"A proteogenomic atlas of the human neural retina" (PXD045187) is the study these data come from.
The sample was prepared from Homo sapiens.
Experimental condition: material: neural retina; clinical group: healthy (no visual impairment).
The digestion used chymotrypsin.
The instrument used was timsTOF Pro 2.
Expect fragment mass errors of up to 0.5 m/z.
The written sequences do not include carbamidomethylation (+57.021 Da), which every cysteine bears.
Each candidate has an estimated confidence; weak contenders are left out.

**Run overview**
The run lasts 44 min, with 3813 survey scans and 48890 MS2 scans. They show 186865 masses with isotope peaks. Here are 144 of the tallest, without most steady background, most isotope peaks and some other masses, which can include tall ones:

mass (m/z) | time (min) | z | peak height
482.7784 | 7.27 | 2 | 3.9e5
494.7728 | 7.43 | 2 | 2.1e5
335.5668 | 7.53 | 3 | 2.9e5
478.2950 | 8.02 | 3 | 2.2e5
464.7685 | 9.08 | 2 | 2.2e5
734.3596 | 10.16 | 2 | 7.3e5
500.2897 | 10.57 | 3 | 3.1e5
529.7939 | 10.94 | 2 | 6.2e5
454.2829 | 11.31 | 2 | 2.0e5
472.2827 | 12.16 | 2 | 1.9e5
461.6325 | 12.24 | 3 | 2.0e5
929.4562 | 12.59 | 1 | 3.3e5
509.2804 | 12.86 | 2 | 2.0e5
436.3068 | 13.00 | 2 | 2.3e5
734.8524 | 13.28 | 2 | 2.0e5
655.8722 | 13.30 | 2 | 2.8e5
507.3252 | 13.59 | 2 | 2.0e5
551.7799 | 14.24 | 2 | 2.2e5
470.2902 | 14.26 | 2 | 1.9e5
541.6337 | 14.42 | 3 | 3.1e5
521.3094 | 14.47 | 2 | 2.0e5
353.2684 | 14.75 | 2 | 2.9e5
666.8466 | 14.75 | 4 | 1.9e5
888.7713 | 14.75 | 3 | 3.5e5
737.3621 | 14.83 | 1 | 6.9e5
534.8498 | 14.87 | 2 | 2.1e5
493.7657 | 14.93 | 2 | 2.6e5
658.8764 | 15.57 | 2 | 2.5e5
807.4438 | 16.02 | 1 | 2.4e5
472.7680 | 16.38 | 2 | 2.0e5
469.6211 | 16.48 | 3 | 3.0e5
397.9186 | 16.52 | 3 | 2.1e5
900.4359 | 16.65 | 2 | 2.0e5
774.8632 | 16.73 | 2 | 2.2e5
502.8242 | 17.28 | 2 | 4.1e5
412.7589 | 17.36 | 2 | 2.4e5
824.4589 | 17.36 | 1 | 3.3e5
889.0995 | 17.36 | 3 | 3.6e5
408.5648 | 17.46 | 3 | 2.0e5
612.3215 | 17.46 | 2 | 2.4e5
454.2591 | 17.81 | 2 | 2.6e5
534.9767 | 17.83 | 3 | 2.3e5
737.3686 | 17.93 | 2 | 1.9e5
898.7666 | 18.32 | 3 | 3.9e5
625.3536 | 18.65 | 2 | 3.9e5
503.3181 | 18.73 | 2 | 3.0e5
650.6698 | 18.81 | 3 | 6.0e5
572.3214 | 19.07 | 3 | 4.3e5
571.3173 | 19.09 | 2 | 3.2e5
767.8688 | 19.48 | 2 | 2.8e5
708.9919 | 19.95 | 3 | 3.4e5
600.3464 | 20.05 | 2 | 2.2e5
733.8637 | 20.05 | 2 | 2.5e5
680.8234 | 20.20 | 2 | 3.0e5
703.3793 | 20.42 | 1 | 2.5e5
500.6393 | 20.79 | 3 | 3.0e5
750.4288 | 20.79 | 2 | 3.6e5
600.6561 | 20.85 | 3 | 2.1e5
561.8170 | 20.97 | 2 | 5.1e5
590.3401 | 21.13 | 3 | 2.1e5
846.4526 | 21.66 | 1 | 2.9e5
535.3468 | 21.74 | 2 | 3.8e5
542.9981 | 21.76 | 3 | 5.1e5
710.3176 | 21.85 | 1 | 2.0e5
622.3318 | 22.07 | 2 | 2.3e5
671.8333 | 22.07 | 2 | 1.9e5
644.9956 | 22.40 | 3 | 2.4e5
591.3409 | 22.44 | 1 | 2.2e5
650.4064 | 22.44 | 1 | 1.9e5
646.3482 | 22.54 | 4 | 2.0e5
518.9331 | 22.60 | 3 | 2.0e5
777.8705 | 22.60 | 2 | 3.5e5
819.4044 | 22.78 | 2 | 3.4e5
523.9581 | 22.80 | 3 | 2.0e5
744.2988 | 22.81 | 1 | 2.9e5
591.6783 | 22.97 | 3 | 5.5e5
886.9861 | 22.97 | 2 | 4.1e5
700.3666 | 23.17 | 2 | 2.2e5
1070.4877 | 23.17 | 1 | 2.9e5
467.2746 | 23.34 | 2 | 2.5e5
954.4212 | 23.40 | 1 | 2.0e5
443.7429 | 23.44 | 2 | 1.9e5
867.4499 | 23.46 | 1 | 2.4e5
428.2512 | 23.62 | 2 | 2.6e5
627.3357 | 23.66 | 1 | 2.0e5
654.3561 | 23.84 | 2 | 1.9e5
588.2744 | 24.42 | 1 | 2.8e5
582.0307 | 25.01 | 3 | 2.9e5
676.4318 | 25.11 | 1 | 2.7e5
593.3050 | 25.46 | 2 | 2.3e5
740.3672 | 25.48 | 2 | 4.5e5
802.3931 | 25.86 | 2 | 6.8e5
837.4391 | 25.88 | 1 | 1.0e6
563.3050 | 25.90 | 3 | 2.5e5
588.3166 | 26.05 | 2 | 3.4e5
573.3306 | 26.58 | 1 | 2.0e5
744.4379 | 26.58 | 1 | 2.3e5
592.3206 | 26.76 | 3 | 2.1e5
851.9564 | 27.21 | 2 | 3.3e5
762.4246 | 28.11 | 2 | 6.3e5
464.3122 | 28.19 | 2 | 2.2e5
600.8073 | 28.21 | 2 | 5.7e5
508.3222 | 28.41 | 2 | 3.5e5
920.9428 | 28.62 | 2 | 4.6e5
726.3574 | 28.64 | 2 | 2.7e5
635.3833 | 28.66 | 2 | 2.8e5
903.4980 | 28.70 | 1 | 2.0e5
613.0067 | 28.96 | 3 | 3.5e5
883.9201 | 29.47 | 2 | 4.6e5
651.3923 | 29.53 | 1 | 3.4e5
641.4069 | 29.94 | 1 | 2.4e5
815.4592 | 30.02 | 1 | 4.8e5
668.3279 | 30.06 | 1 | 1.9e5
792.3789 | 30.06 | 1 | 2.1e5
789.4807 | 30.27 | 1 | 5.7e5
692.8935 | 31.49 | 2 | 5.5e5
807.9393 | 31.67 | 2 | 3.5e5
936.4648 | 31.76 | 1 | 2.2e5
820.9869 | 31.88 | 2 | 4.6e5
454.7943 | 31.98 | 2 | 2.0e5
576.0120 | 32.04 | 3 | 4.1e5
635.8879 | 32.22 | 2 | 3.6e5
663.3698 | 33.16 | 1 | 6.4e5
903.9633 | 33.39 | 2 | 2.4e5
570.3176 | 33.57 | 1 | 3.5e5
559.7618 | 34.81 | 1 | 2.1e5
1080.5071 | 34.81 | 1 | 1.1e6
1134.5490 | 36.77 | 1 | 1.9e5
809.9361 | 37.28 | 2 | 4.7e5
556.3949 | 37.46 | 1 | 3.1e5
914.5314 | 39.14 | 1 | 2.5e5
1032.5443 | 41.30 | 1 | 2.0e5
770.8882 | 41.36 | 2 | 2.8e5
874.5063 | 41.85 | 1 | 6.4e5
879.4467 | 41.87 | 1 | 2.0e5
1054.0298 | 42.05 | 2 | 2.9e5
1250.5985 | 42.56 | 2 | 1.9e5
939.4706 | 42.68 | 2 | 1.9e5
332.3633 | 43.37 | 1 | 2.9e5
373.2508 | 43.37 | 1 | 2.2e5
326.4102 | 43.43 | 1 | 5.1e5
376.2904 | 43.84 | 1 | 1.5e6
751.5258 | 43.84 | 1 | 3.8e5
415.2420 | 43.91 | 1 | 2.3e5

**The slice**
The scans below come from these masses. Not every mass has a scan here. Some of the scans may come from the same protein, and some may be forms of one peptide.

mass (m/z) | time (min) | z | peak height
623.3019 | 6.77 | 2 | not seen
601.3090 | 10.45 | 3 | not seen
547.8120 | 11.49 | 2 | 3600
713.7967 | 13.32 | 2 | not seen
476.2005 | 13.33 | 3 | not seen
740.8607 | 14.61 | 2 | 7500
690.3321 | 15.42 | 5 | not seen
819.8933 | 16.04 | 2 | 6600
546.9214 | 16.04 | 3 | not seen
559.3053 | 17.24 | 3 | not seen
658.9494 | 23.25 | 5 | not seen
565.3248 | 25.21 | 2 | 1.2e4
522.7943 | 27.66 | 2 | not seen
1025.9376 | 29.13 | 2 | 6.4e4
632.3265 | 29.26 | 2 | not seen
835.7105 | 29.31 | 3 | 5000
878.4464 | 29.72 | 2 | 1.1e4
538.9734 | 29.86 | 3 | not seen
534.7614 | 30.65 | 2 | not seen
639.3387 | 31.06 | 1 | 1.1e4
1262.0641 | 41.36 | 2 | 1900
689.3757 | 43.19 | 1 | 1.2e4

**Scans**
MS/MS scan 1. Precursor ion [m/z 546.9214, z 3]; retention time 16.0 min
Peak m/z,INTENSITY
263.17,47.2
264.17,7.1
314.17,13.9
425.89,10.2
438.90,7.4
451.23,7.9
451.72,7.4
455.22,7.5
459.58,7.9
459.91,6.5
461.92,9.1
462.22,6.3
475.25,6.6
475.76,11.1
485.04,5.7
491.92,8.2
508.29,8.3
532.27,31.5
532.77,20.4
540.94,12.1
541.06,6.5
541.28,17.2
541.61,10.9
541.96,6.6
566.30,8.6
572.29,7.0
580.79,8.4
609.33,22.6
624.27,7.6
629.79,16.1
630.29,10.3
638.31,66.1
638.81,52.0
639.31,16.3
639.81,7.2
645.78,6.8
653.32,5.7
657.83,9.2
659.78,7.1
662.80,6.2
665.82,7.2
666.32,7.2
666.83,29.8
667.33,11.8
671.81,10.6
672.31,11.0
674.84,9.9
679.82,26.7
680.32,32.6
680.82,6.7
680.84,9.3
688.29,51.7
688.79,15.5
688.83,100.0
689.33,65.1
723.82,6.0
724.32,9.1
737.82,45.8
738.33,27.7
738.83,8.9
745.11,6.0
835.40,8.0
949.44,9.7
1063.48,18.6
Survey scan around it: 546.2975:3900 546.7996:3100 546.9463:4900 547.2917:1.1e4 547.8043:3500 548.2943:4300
Peptide call: VHRDTPENNPDTPF
ID confidence: very strong
Protein: NADH dehydrogenase [ubiquinone] flavoprotein 2, mitochondrial (NDUFV2, P19404)
Explained peaks: 263.17 is y2, 475.25 is b8^2, 508.29 is b4, 532.27 is b9^2, 541.28 is parent-H2O^3, 580.79 is b10^2, 609.33 is b5, 638.31 is b11^2, 672.31 is y6-H2O, 679.82 is b12-H2O^2, 688.83 is b12^2, 737.82 is b13^2, 835.40 is b7, 949.44 is b8, 1063.48 is b9

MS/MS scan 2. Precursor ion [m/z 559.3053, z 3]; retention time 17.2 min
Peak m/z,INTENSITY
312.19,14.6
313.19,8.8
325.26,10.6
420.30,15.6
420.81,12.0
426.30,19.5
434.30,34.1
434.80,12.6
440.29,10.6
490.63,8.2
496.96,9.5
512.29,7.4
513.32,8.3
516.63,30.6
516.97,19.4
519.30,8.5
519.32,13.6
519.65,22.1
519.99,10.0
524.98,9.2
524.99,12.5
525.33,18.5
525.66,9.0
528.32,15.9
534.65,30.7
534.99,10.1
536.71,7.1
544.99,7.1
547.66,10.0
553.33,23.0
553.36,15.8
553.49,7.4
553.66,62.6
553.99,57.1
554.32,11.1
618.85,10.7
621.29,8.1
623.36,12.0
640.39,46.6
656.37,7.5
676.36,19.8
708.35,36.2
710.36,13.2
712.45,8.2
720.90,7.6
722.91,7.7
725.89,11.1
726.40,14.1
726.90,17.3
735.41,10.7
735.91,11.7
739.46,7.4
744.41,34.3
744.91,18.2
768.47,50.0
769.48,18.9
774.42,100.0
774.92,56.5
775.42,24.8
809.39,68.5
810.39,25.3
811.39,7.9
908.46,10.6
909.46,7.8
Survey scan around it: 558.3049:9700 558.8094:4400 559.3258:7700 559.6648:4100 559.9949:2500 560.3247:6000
Peptide call: KPVDLSKVTSKCGSLG
ID confidence: very strong
Protein: Microtubule-associated protein tau (MAPT, P10636)
Explained peaks: 325.26 is b3, 434.30 is b8^2, 440.29 is b4, 516.63 is y15^3, 525.33 is a5, 528.32 is b10^2, 534.65 is b15^3, 553.33 is b5, 553.66 is parent-H2O^3, 618.85 is y12^2, 621.29 is y6, 623.36 is b6-NH3, 640.39 is b6, 676.36 is y13^2, 708.35 is y7, 725.89 is y14^2, 744.41 is b14^2, 768.47 is b7, 769.48 is b7 13C, 774.42 is y15^2, 809.39 is y8, 810.39 is y8 13C, 908.46 is y9, 909.46 is y9 13C

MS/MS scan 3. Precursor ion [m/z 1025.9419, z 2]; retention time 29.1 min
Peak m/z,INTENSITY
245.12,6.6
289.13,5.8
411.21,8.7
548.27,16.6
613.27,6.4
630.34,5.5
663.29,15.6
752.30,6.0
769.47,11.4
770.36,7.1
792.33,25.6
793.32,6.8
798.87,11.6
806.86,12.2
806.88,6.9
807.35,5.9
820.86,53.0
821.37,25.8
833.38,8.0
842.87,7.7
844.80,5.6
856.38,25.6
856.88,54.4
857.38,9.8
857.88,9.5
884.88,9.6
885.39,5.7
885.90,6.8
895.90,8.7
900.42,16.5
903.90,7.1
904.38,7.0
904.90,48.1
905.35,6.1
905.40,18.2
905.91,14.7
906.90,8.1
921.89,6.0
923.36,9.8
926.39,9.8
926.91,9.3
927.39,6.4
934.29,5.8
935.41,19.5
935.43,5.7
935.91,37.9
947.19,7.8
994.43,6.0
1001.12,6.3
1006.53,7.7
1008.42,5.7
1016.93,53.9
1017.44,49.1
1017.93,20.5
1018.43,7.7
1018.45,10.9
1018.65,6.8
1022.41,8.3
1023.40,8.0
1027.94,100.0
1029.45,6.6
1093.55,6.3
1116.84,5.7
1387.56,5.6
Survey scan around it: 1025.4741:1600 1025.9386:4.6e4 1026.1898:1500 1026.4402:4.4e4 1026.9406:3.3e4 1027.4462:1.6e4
Peptide call: (+42.01)-AEPRQEFEVMEDHAGTY
ID confidence: very strong
Protein: Microtubule-associated protein tau (MAPT, P10636)
Explained peaks: 411.21 is y4, 548.27 is y5, 630.34 is b10^2, 663.29 is y6, 752.30 is b12^2, 769.47 is y13-H2O^2, 792.33 is y7, 793.32 is y7 13C, 820.86 is b13^2, 856.38 is y14^2 or b14^2, 884.88 is b15^2, 895.90 is y15-H2O^2, 900.42 is b7, 904.90 is y15^2, 923.36 is y8, 935.91 is b16^2, 1016.93 is parent-H2O^2, 1022.41 is y9, 1029.45 is b8

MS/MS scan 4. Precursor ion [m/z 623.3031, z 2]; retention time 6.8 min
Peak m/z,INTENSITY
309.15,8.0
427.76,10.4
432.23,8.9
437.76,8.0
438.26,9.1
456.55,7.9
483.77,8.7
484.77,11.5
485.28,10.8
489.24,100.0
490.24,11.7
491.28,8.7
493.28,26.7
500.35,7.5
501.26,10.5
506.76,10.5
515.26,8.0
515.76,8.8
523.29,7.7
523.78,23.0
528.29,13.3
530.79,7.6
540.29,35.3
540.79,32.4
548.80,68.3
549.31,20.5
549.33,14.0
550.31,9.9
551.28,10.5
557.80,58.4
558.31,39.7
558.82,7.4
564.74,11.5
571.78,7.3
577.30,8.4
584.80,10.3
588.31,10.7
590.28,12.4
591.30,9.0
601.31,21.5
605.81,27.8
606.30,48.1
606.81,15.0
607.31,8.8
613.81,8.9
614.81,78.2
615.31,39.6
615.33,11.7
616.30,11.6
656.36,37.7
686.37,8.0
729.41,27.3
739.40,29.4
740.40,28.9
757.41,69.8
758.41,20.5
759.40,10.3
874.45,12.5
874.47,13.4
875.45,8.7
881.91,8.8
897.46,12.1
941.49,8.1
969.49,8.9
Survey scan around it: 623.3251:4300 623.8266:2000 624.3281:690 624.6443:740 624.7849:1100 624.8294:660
Peptide call: AQGDRKTPNQM
ID confidence: very strong
Protein: Serine/arginine-rich splicing factor 10 (SRSF10, O75494)
Explained peaks: 437.76 is y7^2, 489.24 is y4, 490.24 is y4 13C, 500.35 is a5, 523.78 is y9^2, 528.29 is b5, 548.80 is b10^2, 590.28 is y5, 656.36 is b6, 739.40 is b7-H2O, 757.41 is b7, 758.41 is b7 13C, 874.47 is y7, 875.45 is y7 13C

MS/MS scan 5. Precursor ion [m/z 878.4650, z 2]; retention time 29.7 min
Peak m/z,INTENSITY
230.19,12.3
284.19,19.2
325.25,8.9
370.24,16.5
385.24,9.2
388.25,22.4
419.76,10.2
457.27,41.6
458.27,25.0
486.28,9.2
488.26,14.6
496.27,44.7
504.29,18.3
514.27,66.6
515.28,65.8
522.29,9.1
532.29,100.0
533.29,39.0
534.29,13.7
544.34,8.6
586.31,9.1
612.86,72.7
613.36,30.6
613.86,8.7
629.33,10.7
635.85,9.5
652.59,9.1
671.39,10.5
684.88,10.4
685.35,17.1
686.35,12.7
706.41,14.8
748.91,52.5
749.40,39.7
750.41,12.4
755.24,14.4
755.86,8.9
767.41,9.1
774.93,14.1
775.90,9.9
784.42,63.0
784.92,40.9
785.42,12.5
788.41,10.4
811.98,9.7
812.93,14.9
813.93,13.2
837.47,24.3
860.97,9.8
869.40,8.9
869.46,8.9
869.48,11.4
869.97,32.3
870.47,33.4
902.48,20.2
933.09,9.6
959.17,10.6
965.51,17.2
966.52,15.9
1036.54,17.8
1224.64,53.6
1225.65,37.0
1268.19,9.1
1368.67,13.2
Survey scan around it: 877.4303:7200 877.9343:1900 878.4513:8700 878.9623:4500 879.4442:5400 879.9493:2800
Peptide call: TSLTEPPKGPGFGVQAGL
ID confidence: very strong
Protein: NADH dehydrogenase [ubiquinone] flavoprotein 2, mitochondrial (NDUFV2, P19404)
Explained peaks: 284.19 is b3-H2O, 370.24 is y4-H2O, 385.24 is b4-H2O, 388.25 is y4, 504.29 is a5, 514.27 is b5-H2O, 532.29 is b5, 533.29 is b5 13C, 544.34 is y6, 612.86 is y13^2, 629.33 is b6, 748.91 is b15^2, 784.42 is y16^2 or b16^2, 837.47 is b8-NH3, 869.48 is parent-H2O^2, 902.48 is y10, 1224.64 is y13, 1225.65 is y13 13C, 1368.67 is b14

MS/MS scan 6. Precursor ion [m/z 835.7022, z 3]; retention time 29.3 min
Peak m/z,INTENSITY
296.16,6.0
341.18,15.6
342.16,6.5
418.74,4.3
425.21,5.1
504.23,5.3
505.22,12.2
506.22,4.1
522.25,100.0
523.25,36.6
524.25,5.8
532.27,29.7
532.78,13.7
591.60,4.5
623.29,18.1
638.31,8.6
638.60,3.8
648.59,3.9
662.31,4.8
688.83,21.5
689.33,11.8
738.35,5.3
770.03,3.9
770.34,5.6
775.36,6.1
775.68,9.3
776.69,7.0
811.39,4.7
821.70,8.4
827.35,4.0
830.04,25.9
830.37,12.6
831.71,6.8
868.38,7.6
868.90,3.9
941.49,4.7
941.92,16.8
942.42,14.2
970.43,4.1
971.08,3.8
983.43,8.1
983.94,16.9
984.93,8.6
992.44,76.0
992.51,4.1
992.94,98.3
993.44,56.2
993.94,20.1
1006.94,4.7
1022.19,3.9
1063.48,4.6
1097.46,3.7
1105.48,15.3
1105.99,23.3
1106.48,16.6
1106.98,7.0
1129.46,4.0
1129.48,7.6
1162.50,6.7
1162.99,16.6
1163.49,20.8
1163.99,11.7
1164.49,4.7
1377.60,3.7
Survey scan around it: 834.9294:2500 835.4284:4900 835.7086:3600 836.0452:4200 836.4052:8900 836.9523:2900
Against scan 1, the neutral mass is about 866.34 Da heavier. Recurring here: scan 1's b9, b9^2, b11^2 and b12^2. Moved by the same mass: that scan's y2 to 1129.48 (y9 here).
Peptide call: VHRDTPENNPDTPFDFTPENY
ID confidence: strong
Protein: NADH dehydrogenase [ubiquinone] flavoprotein 2, mitochondrial (NDUFV2, P19404)
Explained peaks: 296.16 is y2, 425.21 is y3, 504.23 is y4-H2O, 505.22 is y4-NH3, 506.22 is y4-NH3 13C, 522.25 is y4, 523.25 is y4 13C, 532.27 is b9^2, 623.29 is y5, 638.31 is b11^2, 688.83 is b12^2, 770.34 is y6, 775.68 is b20^3, 830.04 is parent-H2O^3, 941.92 is b16^2, 983.43 is b17-H2O^2, 992.94 is b17^2, 1063.48 is b9, 1105.99 is b19^2, 1129.48 is y9, 1162.99 is b20^2

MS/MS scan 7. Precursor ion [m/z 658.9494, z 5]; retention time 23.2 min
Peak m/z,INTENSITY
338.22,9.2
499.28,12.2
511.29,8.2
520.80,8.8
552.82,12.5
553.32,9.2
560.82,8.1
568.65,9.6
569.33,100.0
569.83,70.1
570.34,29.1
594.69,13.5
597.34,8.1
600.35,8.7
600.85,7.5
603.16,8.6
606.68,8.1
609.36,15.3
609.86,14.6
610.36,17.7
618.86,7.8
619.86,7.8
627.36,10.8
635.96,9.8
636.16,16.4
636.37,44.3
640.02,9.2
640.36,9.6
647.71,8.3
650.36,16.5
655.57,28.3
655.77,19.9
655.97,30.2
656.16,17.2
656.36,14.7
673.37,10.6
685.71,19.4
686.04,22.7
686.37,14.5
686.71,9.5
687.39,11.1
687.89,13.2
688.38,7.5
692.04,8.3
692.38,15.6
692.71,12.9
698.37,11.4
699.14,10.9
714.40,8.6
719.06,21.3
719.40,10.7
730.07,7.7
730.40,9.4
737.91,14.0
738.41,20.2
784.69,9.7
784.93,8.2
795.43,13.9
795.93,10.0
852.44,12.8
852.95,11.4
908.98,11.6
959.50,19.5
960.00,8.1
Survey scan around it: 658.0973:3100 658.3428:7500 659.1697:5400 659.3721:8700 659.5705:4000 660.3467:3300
Peptide call: DFKDRVQSKIGSLDNITHVPGGGNKKIETH
ID confidence: strong
Protein: Microtubule-associated protein tau (MAPT, P10636)
Explained peaks: 499.28 is y4, 552.82 is b9^2, 569.33 is y11^2, 609.36 is b10^2 or y5-H2O, 618.86 is y12^2, 627.36 is y5, 655.57 is parent-H2O^5, 730.07 is y21^3, 737.91 is b13^2 or y14^2, 852.44 is b15^2 or y7-NH3, 908.98 is y17^2 or b16^2, 959.50 is b17^2 or b8-NH3

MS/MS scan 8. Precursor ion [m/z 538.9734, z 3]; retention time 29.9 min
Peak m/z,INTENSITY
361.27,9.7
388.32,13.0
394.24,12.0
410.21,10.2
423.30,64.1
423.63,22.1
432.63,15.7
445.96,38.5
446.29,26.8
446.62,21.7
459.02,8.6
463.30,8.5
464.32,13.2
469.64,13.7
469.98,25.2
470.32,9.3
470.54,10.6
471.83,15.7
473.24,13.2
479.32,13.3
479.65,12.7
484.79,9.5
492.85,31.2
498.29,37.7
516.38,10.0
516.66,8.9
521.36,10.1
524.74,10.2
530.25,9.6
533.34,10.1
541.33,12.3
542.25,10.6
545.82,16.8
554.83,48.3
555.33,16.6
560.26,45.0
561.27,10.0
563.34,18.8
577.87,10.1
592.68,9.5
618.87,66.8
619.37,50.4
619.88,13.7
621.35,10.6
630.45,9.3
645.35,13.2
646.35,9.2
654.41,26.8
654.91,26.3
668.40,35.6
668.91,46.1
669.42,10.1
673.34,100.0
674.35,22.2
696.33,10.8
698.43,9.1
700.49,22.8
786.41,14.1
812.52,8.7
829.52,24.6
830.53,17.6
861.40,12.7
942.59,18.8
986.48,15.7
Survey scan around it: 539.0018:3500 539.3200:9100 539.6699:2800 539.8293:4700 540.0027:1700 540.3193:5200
Peptide call: RNSDSILEAIQKKL
ID confidence: very strong
Protein: NADH dehydrogenase [ubiquinone] flavoprotein 2, mitochondrial (NDUFV2, P19404)
Explained peaks: 388.32 is y3, 471.83 is y8^2, 473.24 is b4, 498.29 is y4-H2O, 516.38 is y4, 560.26 is b5, 561.27 is b5 13C, 645.35 is a6, 673.34 is b6, 674.35 is b6 13C, 700.49 is y6, 786.41 is b7, 829.52 is y7, 942.59 is y8, 986.48 is b9

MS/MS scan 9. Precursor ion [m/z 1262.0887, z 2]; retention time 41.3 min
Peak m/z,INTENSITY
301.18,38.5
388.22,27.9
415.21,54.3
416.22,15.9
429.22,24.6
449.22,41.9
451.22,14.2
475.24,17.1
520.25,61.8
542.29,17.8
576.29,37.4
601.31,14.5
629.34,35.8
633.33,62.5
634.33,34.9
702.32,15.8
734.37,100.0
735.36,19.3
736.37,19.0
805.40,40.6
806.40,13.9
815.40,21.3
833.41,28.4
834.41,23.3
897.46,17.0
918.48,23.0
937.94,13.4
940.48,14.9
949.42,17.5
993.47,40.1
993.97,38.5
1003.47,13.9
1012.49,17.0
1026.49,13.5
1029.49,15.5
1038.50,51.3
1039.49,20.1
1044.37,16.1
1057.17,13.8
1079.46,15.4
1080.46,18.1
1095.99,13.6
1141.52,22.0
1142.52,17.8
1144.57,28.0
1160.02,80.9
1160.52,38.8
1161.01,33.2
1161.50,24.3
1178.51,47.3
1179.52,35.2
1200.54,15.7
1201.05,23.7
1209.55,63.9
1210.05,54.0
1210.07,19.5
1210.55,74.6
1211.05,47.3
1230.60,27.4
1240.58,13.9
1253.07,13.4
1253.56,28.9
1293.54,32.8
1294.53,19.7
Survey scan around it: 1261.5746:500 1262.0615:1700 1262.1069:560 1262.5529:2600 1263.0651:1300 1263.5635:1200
Peptide call: SNVSSTGSIDMVDSPQLATLADEVS
ID confidence: very strong
Protein: Microtubule-associated protein tau (MAPT, P10636)
Explained peaks: 301.18 is b3, 388.22 is b4, 449.22 is y4, 475.24 is b5, 520.25 is y5, 576.29 is b6, 633.33 is y6 or b7, 702.32 is b8-H2O, 734.37 is y7, 735.36 is y7 13C, 805.40 is y8, 806.40 is y8 13C, 815.40 is b9-H2O, 833.41 is b9, 918.48 is y9, 1029.49 is y10-NH3, 1079.46 is b11, 1160.52 is b12-H2O, 1178.51 is b12, 1179.52 is b12 13C, 1230.60 is y12, 1253.07 is parent-H2O^2, 1293.54 is b13, 1294.53 is b13 13C

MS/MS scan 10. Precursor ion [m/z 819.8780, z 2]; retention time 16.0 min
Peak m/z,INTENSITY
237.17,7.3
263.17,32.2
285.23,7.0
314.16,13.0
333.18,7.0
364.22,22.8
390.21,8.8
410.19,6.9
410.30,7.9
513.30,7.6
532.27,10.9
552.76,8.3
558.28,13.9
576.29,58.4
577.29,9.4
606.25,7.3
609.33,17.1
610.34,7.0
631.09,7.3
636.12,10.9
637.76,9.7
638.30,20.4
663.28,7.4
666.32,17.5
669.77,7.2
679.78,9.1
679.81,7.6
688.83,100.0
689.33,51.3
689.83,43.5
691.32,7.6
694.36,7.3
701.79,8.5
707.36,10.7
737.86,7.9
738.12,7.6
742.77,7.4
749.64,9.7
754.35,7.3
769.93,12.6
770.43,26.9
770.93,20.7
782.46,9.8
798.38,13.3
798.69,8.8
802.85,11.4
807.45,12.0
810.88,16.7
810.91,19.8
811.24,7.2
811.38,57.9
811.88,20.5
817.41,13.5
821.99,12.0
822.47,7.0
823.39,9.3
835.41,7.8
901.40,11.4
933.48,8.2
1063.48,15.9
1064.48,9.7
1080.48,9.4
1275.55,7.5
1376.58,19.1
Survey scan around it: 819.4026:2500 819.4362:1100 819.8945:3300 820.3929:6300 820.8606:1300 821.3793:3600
The same neutral mass as scan 1, at another charge and at about the same time. Shared peaks include that scan's b5, b7, b9, b9^2, b11^2, b12^2 and y2.
Peptide call: VHRDTPENNPDTPF
ID confidence: very strong
Protein: NADH dehydrogenase [ubiquinone] flavoprotein 2, mitochondrial (NDUFV2, P19404)
Explained peaks: 237.17 is b2, 263.17 is y2, 364.22 is y3, 532.27 is b9^2, 558.28 is y5-H2O, 576.29 is y5, 577.29 is y5 13C, 609.33 is b5, 610.34 is b5 13C, 638.30 is b11^2, 688.83 is b12^2, 689.33 is b6-NH3, 701.79 is y12^2, 770.43 is y13^2, 807.45 is a7, 810.91 is parent-H2O^2, 817.41 is b7-H2O, 835.41 is b7, 933.48 is y8, 1063.48 is b9, 1064.48 is b9 13C, 1275.55 is b11, 1376.58 is b12

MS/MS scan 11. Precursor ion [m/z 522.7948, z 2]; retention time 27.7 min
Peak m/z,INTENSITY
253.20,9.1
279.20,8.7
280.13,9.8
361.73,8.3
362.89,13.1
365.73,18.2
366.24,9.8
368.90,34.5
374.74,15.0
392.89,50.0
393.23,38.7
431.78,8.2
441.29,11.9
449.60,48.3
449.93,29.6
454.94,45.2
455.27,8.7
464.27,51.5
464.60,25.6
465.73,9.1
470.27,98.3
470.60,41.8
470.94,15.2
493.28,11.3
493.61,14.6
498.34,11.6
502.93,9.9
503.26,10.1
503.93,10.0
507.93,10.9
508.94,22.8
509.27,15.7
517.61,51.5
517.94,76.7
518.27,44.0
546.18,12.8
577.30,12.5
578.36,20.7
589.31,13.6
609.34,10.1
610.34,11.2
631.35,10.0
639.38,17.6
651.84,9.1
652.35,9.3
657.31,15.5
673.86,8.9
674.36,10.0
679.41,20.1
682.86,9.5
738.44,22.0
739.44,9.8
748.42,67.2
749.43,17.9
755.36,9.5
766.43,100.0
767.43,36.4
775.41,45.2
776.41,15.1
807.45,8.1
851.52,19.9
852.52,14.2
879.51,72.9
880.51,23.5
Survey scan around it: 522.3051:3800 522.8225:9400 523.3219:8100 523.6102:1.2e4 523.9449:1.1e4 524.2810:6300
Peptide call: LRPPNTSLF
ID confidence: very strong
Protein: Serine/arginine-rich splicing factor 10 (SRSF10, O75494)
Explained peaks: 253.20 is b2-NH3, 279.20 is y2, 366.24 is y3, 464.27 is b4, 578.36 is b5, 679.41 is b6, 748.42 is b7-H2O, 766.43 is b7, 767.43 is b7 13C, 775.41 is y7, 776.41 is y7 13C, 879.51 is b8, 880.51 is b8 13C

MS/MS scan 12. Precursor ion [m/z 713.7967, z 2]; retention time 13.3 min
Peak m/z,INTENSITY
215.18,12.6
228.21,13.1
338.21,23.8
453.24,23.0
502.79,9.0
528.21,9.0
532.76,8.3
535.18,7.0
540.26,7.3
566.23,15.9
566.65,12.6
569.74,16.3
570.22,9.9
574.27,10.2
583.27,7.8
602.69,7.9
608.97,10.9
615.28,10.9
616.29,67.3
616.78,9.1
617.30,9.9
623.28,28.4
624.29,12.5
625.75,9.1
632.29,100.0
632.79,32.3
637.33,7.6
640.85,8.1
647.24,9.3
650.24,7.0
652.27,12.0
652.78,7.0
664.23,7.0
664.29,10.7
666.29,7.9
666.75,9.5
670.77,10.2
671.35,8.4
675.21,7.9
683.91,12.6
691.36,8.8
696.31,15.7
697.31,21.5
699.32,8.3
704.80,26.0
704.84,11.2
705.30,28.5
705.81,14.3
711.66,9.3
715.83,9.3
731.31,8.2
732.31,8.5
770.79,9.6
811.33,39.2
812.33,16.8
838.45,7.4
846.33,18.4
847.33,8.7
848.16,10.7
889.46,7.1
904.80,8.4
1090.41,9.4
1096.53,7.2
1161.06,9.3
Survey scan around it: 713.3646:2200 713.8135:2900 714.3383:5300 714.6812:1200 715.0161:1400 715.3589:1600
Peptide call: SSSRYDDYDRY
ID confidence: very strong
Protein: Serine/arginine-rich splicing factor 10 (SRSF10, O75494)
Explained peaks: 338.21 is y2, 453.24 is y3, 583.27 is y8^2, 616.29 is y4, 696.31 is b6, 704.80 is parent-H2O^2, 731.31 is y5, 811.33 is b7, 812.33 is b7 13C, 846.33 is y6, 847.33 is y6 13C

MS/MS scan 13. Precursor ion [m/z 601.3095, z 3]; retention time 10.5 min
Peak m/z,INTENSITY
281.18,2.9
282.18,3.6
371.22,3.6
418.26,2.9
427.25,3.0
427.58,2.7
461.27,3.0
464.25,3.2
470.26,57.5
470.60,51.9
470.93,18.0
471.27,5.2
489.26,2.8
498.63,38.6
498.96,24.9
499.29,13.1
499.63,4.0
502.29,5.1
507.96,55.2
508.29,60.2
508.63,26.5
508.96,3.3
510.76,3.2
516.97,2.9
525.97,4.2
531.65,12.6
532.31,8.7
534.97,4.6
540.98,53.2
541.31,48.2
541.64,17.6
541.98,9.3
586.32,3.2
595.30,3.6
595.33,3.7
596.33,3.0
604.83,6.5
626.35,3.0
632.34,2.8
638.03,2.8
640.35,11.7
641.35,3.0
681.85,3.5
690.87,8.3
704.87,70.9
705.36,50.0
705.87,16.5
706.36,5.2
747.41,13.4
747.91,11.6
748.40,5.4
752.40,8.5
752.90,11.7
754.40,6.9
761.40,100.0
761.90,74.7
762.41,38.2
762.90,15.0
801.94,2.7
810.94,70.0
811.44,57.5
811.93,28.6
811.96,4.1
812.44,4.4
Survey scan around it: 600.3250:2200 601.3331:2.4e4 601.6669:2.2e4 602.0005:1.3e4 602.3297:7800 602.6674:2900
Peptide call: RENAKAKTDHGAEIVY
ID confidence: very strong
Protein: Microtubule-associated protein tau (MAPT, P10636)
Explained peaks: 281.18 is y2, 470.26 is b13^3, 498.96 is b9-H2O^2, 507.96 is b9^2, 540.98 is b15^3, 604.83 is b11^2, 640.35 is b12^2, 704.87 is b13^2, 752.40 is b14-H2O^2, 761.40 is b14^2, 810.94 is b15^2

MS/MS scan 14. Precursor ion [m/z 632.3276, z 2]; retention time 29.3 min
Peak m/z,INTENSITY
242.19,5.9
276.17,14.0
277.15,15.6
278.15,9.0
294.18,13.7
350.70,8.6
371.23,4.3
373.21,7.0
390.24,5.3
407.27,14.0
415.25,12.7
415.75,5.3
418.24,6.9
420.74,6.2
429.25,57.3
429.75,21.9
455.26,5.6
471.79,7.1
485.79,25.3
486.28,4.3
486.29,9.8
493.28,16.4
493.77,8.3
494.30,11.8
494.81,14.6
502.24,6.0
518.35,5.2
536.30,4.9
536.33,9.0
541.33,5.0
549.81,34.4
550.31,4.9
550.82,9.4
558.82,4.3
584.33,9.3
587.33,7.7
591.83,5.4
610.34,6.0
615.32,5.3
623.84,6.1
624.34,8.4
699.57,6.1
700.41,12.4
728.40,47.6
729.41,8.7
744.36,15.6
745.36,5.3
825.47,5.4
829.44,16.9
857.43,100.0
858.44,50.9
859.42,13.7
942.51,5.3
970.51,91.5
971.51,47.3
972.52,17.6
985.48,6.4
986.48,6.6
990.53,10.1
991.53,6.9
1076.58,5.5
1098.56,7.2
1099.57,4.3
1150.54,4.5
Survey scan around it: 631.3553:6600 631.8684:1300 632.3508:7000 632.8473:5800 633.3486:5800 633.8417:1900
Peptide call: ICGRQIEIQF
ID confidence: very strong
Protein: Serine/arginine-rich splicing factor 10 (SRSF10, O75494)
Explained peaks: 276.17 is y2-H2O, 277.15 is y2-NH3, 294.18 is y2, 390.24 is y3-NH3, 407.27 is y3, 429.25 is b7^2, 485.79 is b8^2, 518.35 is y4-H2O, 536.33 is y4, 549.81 is b9^2, 587.33 is a5, 615.32 is b5, 700.41 is a6, 728.40 is b6, 729.41 is b6 13C, 829.44 is a7, 857.43 is b7, 858.44 is b7 13C, 942.51 is a8, 970.51 is b8, 971.51 is b8 13C, 990.53 is y8, 991.53 is y8 13C, 1098.56 is b9, 1099.57 is b9 13C, 1150.54 is y9

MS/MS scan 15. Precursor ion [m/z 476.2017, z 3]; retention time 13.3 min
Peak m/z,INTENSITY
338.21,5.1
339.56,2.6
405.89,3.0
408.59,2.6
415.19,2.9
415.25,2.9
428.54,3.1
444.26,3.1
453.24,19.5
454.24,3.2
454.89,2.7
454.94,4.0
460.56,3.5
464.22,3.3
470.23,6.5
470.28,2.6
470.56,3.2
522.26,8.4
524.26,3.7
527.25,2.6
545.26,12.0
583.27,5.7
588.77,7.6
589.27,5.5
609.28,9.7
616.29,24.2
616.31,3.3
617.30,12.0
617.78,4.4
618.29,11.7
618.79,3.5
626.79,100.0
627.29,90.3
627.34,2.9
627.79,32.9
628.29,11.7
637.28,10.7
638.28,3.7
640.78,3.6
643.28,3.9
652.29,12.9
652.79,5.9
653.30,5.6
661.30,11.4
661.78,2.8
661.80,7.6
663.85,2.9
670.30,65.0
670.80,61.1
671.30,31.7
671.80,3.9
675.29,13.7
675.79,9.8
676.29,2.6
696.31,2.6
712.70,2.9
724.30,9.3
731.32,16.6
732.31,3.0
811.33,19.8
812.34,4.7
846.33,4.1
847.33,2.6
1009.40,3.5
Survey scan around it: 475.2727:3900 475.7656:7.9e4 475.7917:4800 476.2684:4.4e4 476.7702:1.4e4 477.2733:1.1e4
Same neutral mass as scan 12, at another charge and at about the same time. Shared peaks include scan 12's b6, b7, y2, y3, y4, y5, y6 and y8^2.
Peptide call: SSSRYDDYDRY
ID confidence: very strong
Protein: Serine/arginine-rich splicing factor 10 (SRSF10, O75494)
Explained peaks: 338.21 is y2, 453.24 is y3, 454.24 is y3 13C, 545.26 is b9^2, 583.27 is y8^2, 616.29 is y4, 626.79 is y9^2, 661.30 is y10-H2O^2, 670.30 is y10^2, 696.31 is b6, 731.32 is y5, 732.31 is y5 13C, 811.33 is b7, 812.34 is b7 13C, 846.33 is y6, 847.33 is y6 13C, 1009.40 is y7

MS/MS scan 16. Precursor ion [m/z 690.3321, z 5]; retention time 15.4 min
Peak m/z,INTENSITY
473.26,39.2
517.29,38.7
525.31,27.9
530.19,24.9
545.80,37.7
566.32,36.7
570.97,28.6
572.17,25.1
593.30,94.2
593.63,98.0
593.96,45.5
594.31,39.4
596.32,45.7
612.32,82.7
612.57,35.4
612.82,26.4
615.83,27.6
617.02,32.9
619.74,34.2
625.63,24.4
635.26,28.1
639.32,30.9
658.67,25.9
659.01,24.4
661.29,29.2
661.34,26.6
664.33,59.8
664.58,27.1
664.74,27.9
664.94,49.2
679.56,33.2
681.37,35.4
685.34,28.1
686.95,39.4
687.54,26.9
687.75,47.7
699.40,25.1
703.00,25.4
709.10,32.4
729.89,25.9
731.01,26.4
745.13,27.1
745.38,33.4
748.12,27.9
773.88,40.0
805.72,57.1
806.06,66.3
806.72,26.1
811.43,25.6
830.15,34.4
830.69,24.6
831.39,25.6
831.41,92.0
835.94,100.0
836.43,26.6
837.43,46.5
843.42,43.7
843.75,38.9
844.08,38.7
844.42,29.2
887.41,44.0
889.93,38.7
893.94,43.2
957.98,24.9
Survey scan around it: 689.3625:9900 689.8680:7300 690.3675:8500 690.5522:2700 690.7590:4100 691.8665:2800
Peptide call: GATKDMGKMLGGEEEKDPDAQKKEEERQEAL
ID confidence: strong
Protein: Complexin-2 (CPLX2, Q6PUV4)
Explained peaks: 473.26 is b5, 661.29 is b7, 686.95 is parent-H2O^5, 745.38 is y6

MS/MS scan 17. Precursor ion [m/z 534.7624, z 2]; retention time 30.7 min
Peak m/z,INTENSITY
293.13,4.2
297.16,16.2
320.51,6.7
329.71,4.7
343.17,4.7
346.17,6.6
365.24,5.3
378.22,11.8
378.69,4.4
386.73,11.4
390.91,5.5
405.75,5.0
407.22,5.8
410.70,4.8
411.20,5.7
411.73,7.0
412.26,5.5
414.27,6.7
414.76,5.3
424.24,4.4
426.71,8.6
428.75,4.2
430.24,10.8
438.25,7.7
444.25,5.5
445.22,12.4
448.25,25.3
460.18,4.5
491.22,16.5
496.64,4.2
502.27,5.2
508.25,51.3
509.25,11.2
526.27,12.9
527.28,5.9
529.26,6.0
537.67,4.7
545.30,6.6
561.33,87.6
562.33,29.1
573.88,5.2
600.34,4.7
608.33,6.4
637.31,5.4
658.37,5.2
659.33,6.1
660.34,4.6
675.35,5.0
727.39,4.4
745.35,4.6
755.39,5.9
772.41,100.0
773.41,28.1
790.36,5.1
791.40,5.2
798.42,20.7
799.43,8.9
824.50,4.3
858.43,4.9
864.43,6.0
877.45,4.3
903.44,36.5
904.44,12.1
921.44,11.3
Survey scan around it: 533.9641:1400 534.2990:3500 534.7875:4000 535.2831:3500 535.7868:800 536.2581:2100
Peptide call: FGKDIPNMF
ID confidence: very strong
Protein: Erlin-2 (ERLIN2, O94905)
Explained peaks: 297.16 is y2, 386.73 is b7^2, 411.20 is y3, 430.24 is b4-H2O, 448.25 is b4, 491.22 is y4-NH3, 508.25 is y4, 509.25 is y4 13C, 561.33 is b5, 562.33 is b5 13C, 658.37 is b6, 755.39 is b7-NH3, 772.41 is b7, 773.41 is b7 13C, 864.43 is y7, 903.44 is b8, 921.44 is y8

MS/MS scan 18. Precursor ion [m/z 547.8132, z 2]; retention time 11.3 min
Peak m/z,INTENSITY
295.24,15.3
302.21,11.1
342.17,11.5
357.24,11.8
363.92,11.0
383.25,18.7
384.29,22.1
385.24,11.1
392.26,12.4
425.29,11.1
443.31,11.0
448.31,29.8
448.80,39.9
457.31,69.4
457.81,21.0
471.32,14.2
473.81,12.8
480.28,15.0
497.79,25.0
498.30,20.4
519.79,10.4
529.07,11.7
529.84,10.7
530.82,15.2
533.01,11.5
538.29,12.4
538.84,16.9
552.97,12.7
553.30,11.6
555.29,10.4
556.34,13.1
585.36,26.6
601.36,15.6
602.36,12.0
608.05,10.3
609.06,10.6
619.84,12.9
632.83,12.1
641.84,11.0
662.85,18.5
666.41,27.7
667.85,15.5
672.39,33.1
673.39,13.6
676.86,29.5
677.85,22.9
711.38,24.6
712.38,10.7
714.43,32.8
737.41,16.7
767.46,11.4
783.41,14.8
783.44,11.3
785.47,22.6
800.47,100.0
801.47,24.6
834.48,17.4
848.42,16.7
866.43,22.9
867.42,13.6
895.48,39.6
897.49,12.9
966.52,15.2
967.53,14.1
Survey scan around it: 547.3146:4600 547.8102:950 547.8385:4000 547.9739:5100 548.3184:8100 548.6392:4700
Peptide call: KAIASNSKIY
ID confidence: very strong
Protein: Erlin-2 (ERLIN2, O94905)
Explained peaks: 295.24 is b3-H2O or y2, 384.29 is b4, 457.31 is b9^2, 471.32 is b5, 538.84 is parent-H2O^2, 585.36 is b6, 672.39 is b7, 673.39 is b7 13C, 711.38 is y6, 712.38 is y6 13C, 783.41 is b8-NH3, 800.47 is b8, 801.47 is b8 13C, 895.48 is y8, 966.52 is y9

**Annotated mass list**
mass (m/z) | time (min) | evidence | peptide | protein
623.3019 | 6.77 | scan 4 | AQGDRKTPNQM | SRSF10
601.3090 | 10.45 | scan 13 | RENAKAKTDHGAEIVY | MAPT
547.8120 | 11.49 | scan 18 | KAIASNSKIY | ERLIN2
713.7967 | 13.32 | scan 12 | SSSRYDDYDRY | SRSF10
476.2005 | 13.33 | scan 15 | SSSRYDDYDRY | SRSF10
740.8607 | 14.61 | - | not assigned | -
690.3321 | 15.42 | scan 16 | GATKDMGKMLGGEEEKDPDAQKKEEERQEAL | CPLX2
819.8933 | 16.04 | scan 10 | VHRDTPENNPDTPF | NDUFV2
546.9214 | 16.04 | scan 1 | VHRDTPENNPDTPF | NDUFV2
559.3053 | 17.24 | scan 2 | KPVDLSKVTSKCGSLG | MAPT
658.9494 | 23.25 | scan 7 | DFKDRVQSKIGSLDNITHVPGGGNKKIETH | MAPT
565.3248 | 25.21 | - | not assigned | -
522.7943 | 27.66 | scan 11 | LRPPNTSLF | SRSF10
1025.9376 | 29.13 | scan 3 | (+42.01)-AEPRQEFEVMEDHAGTY | MAPT
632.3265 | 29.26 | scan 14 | ICGRQIEIQF | SRSF10
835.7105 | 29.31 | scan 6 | VHRDTPENNPDTPFDFTPENY | NDUFV2
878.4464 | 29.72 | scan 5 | TSLTEPPKGPGFGVQAGL | NDUFV2
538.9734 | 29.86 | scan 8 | RNSDSILEAIQKKL | NDUFV2
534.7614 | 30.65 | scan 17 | FGKDIPNMF | ERLIN2
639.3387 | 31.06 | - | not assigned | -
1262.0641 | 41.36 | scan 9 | SNVSSTGSIDMVDSPQLATLADEVS | MAPT
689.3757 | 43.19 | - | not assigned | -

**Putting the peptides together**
- Scans 1, 5, 6, 8 and 10: 4 peptides of NADH dehydrogenase [ubiquinone] flavoprotein 2, mitochondrial (NDUFV2, P19404). These scans cover residues 40-60, 143-156 and 232-249 of its 249 residues.
- Scans 2, 3, 7, 9 and 13: 5 peptides of Microtubule-associated protein tau (MAPT, P10636). These scans cover residues 2-18, 628-643, 662-691, 696-711 and 726-750 of its 758 residues.
- Scans 4, 11, 12, 14 and 15: 4 peptides of Serine/arginine-rich splicing factor 10 (SRSF10, O75494). These scans cover residues 5-13, 76-96 and 106-116 of its 262 residues.
- Scans 17 and 18: 2 peptides of Erlin-2 (ERLIN2, O94905). These scans cover residues 287-305 of its 339 residues.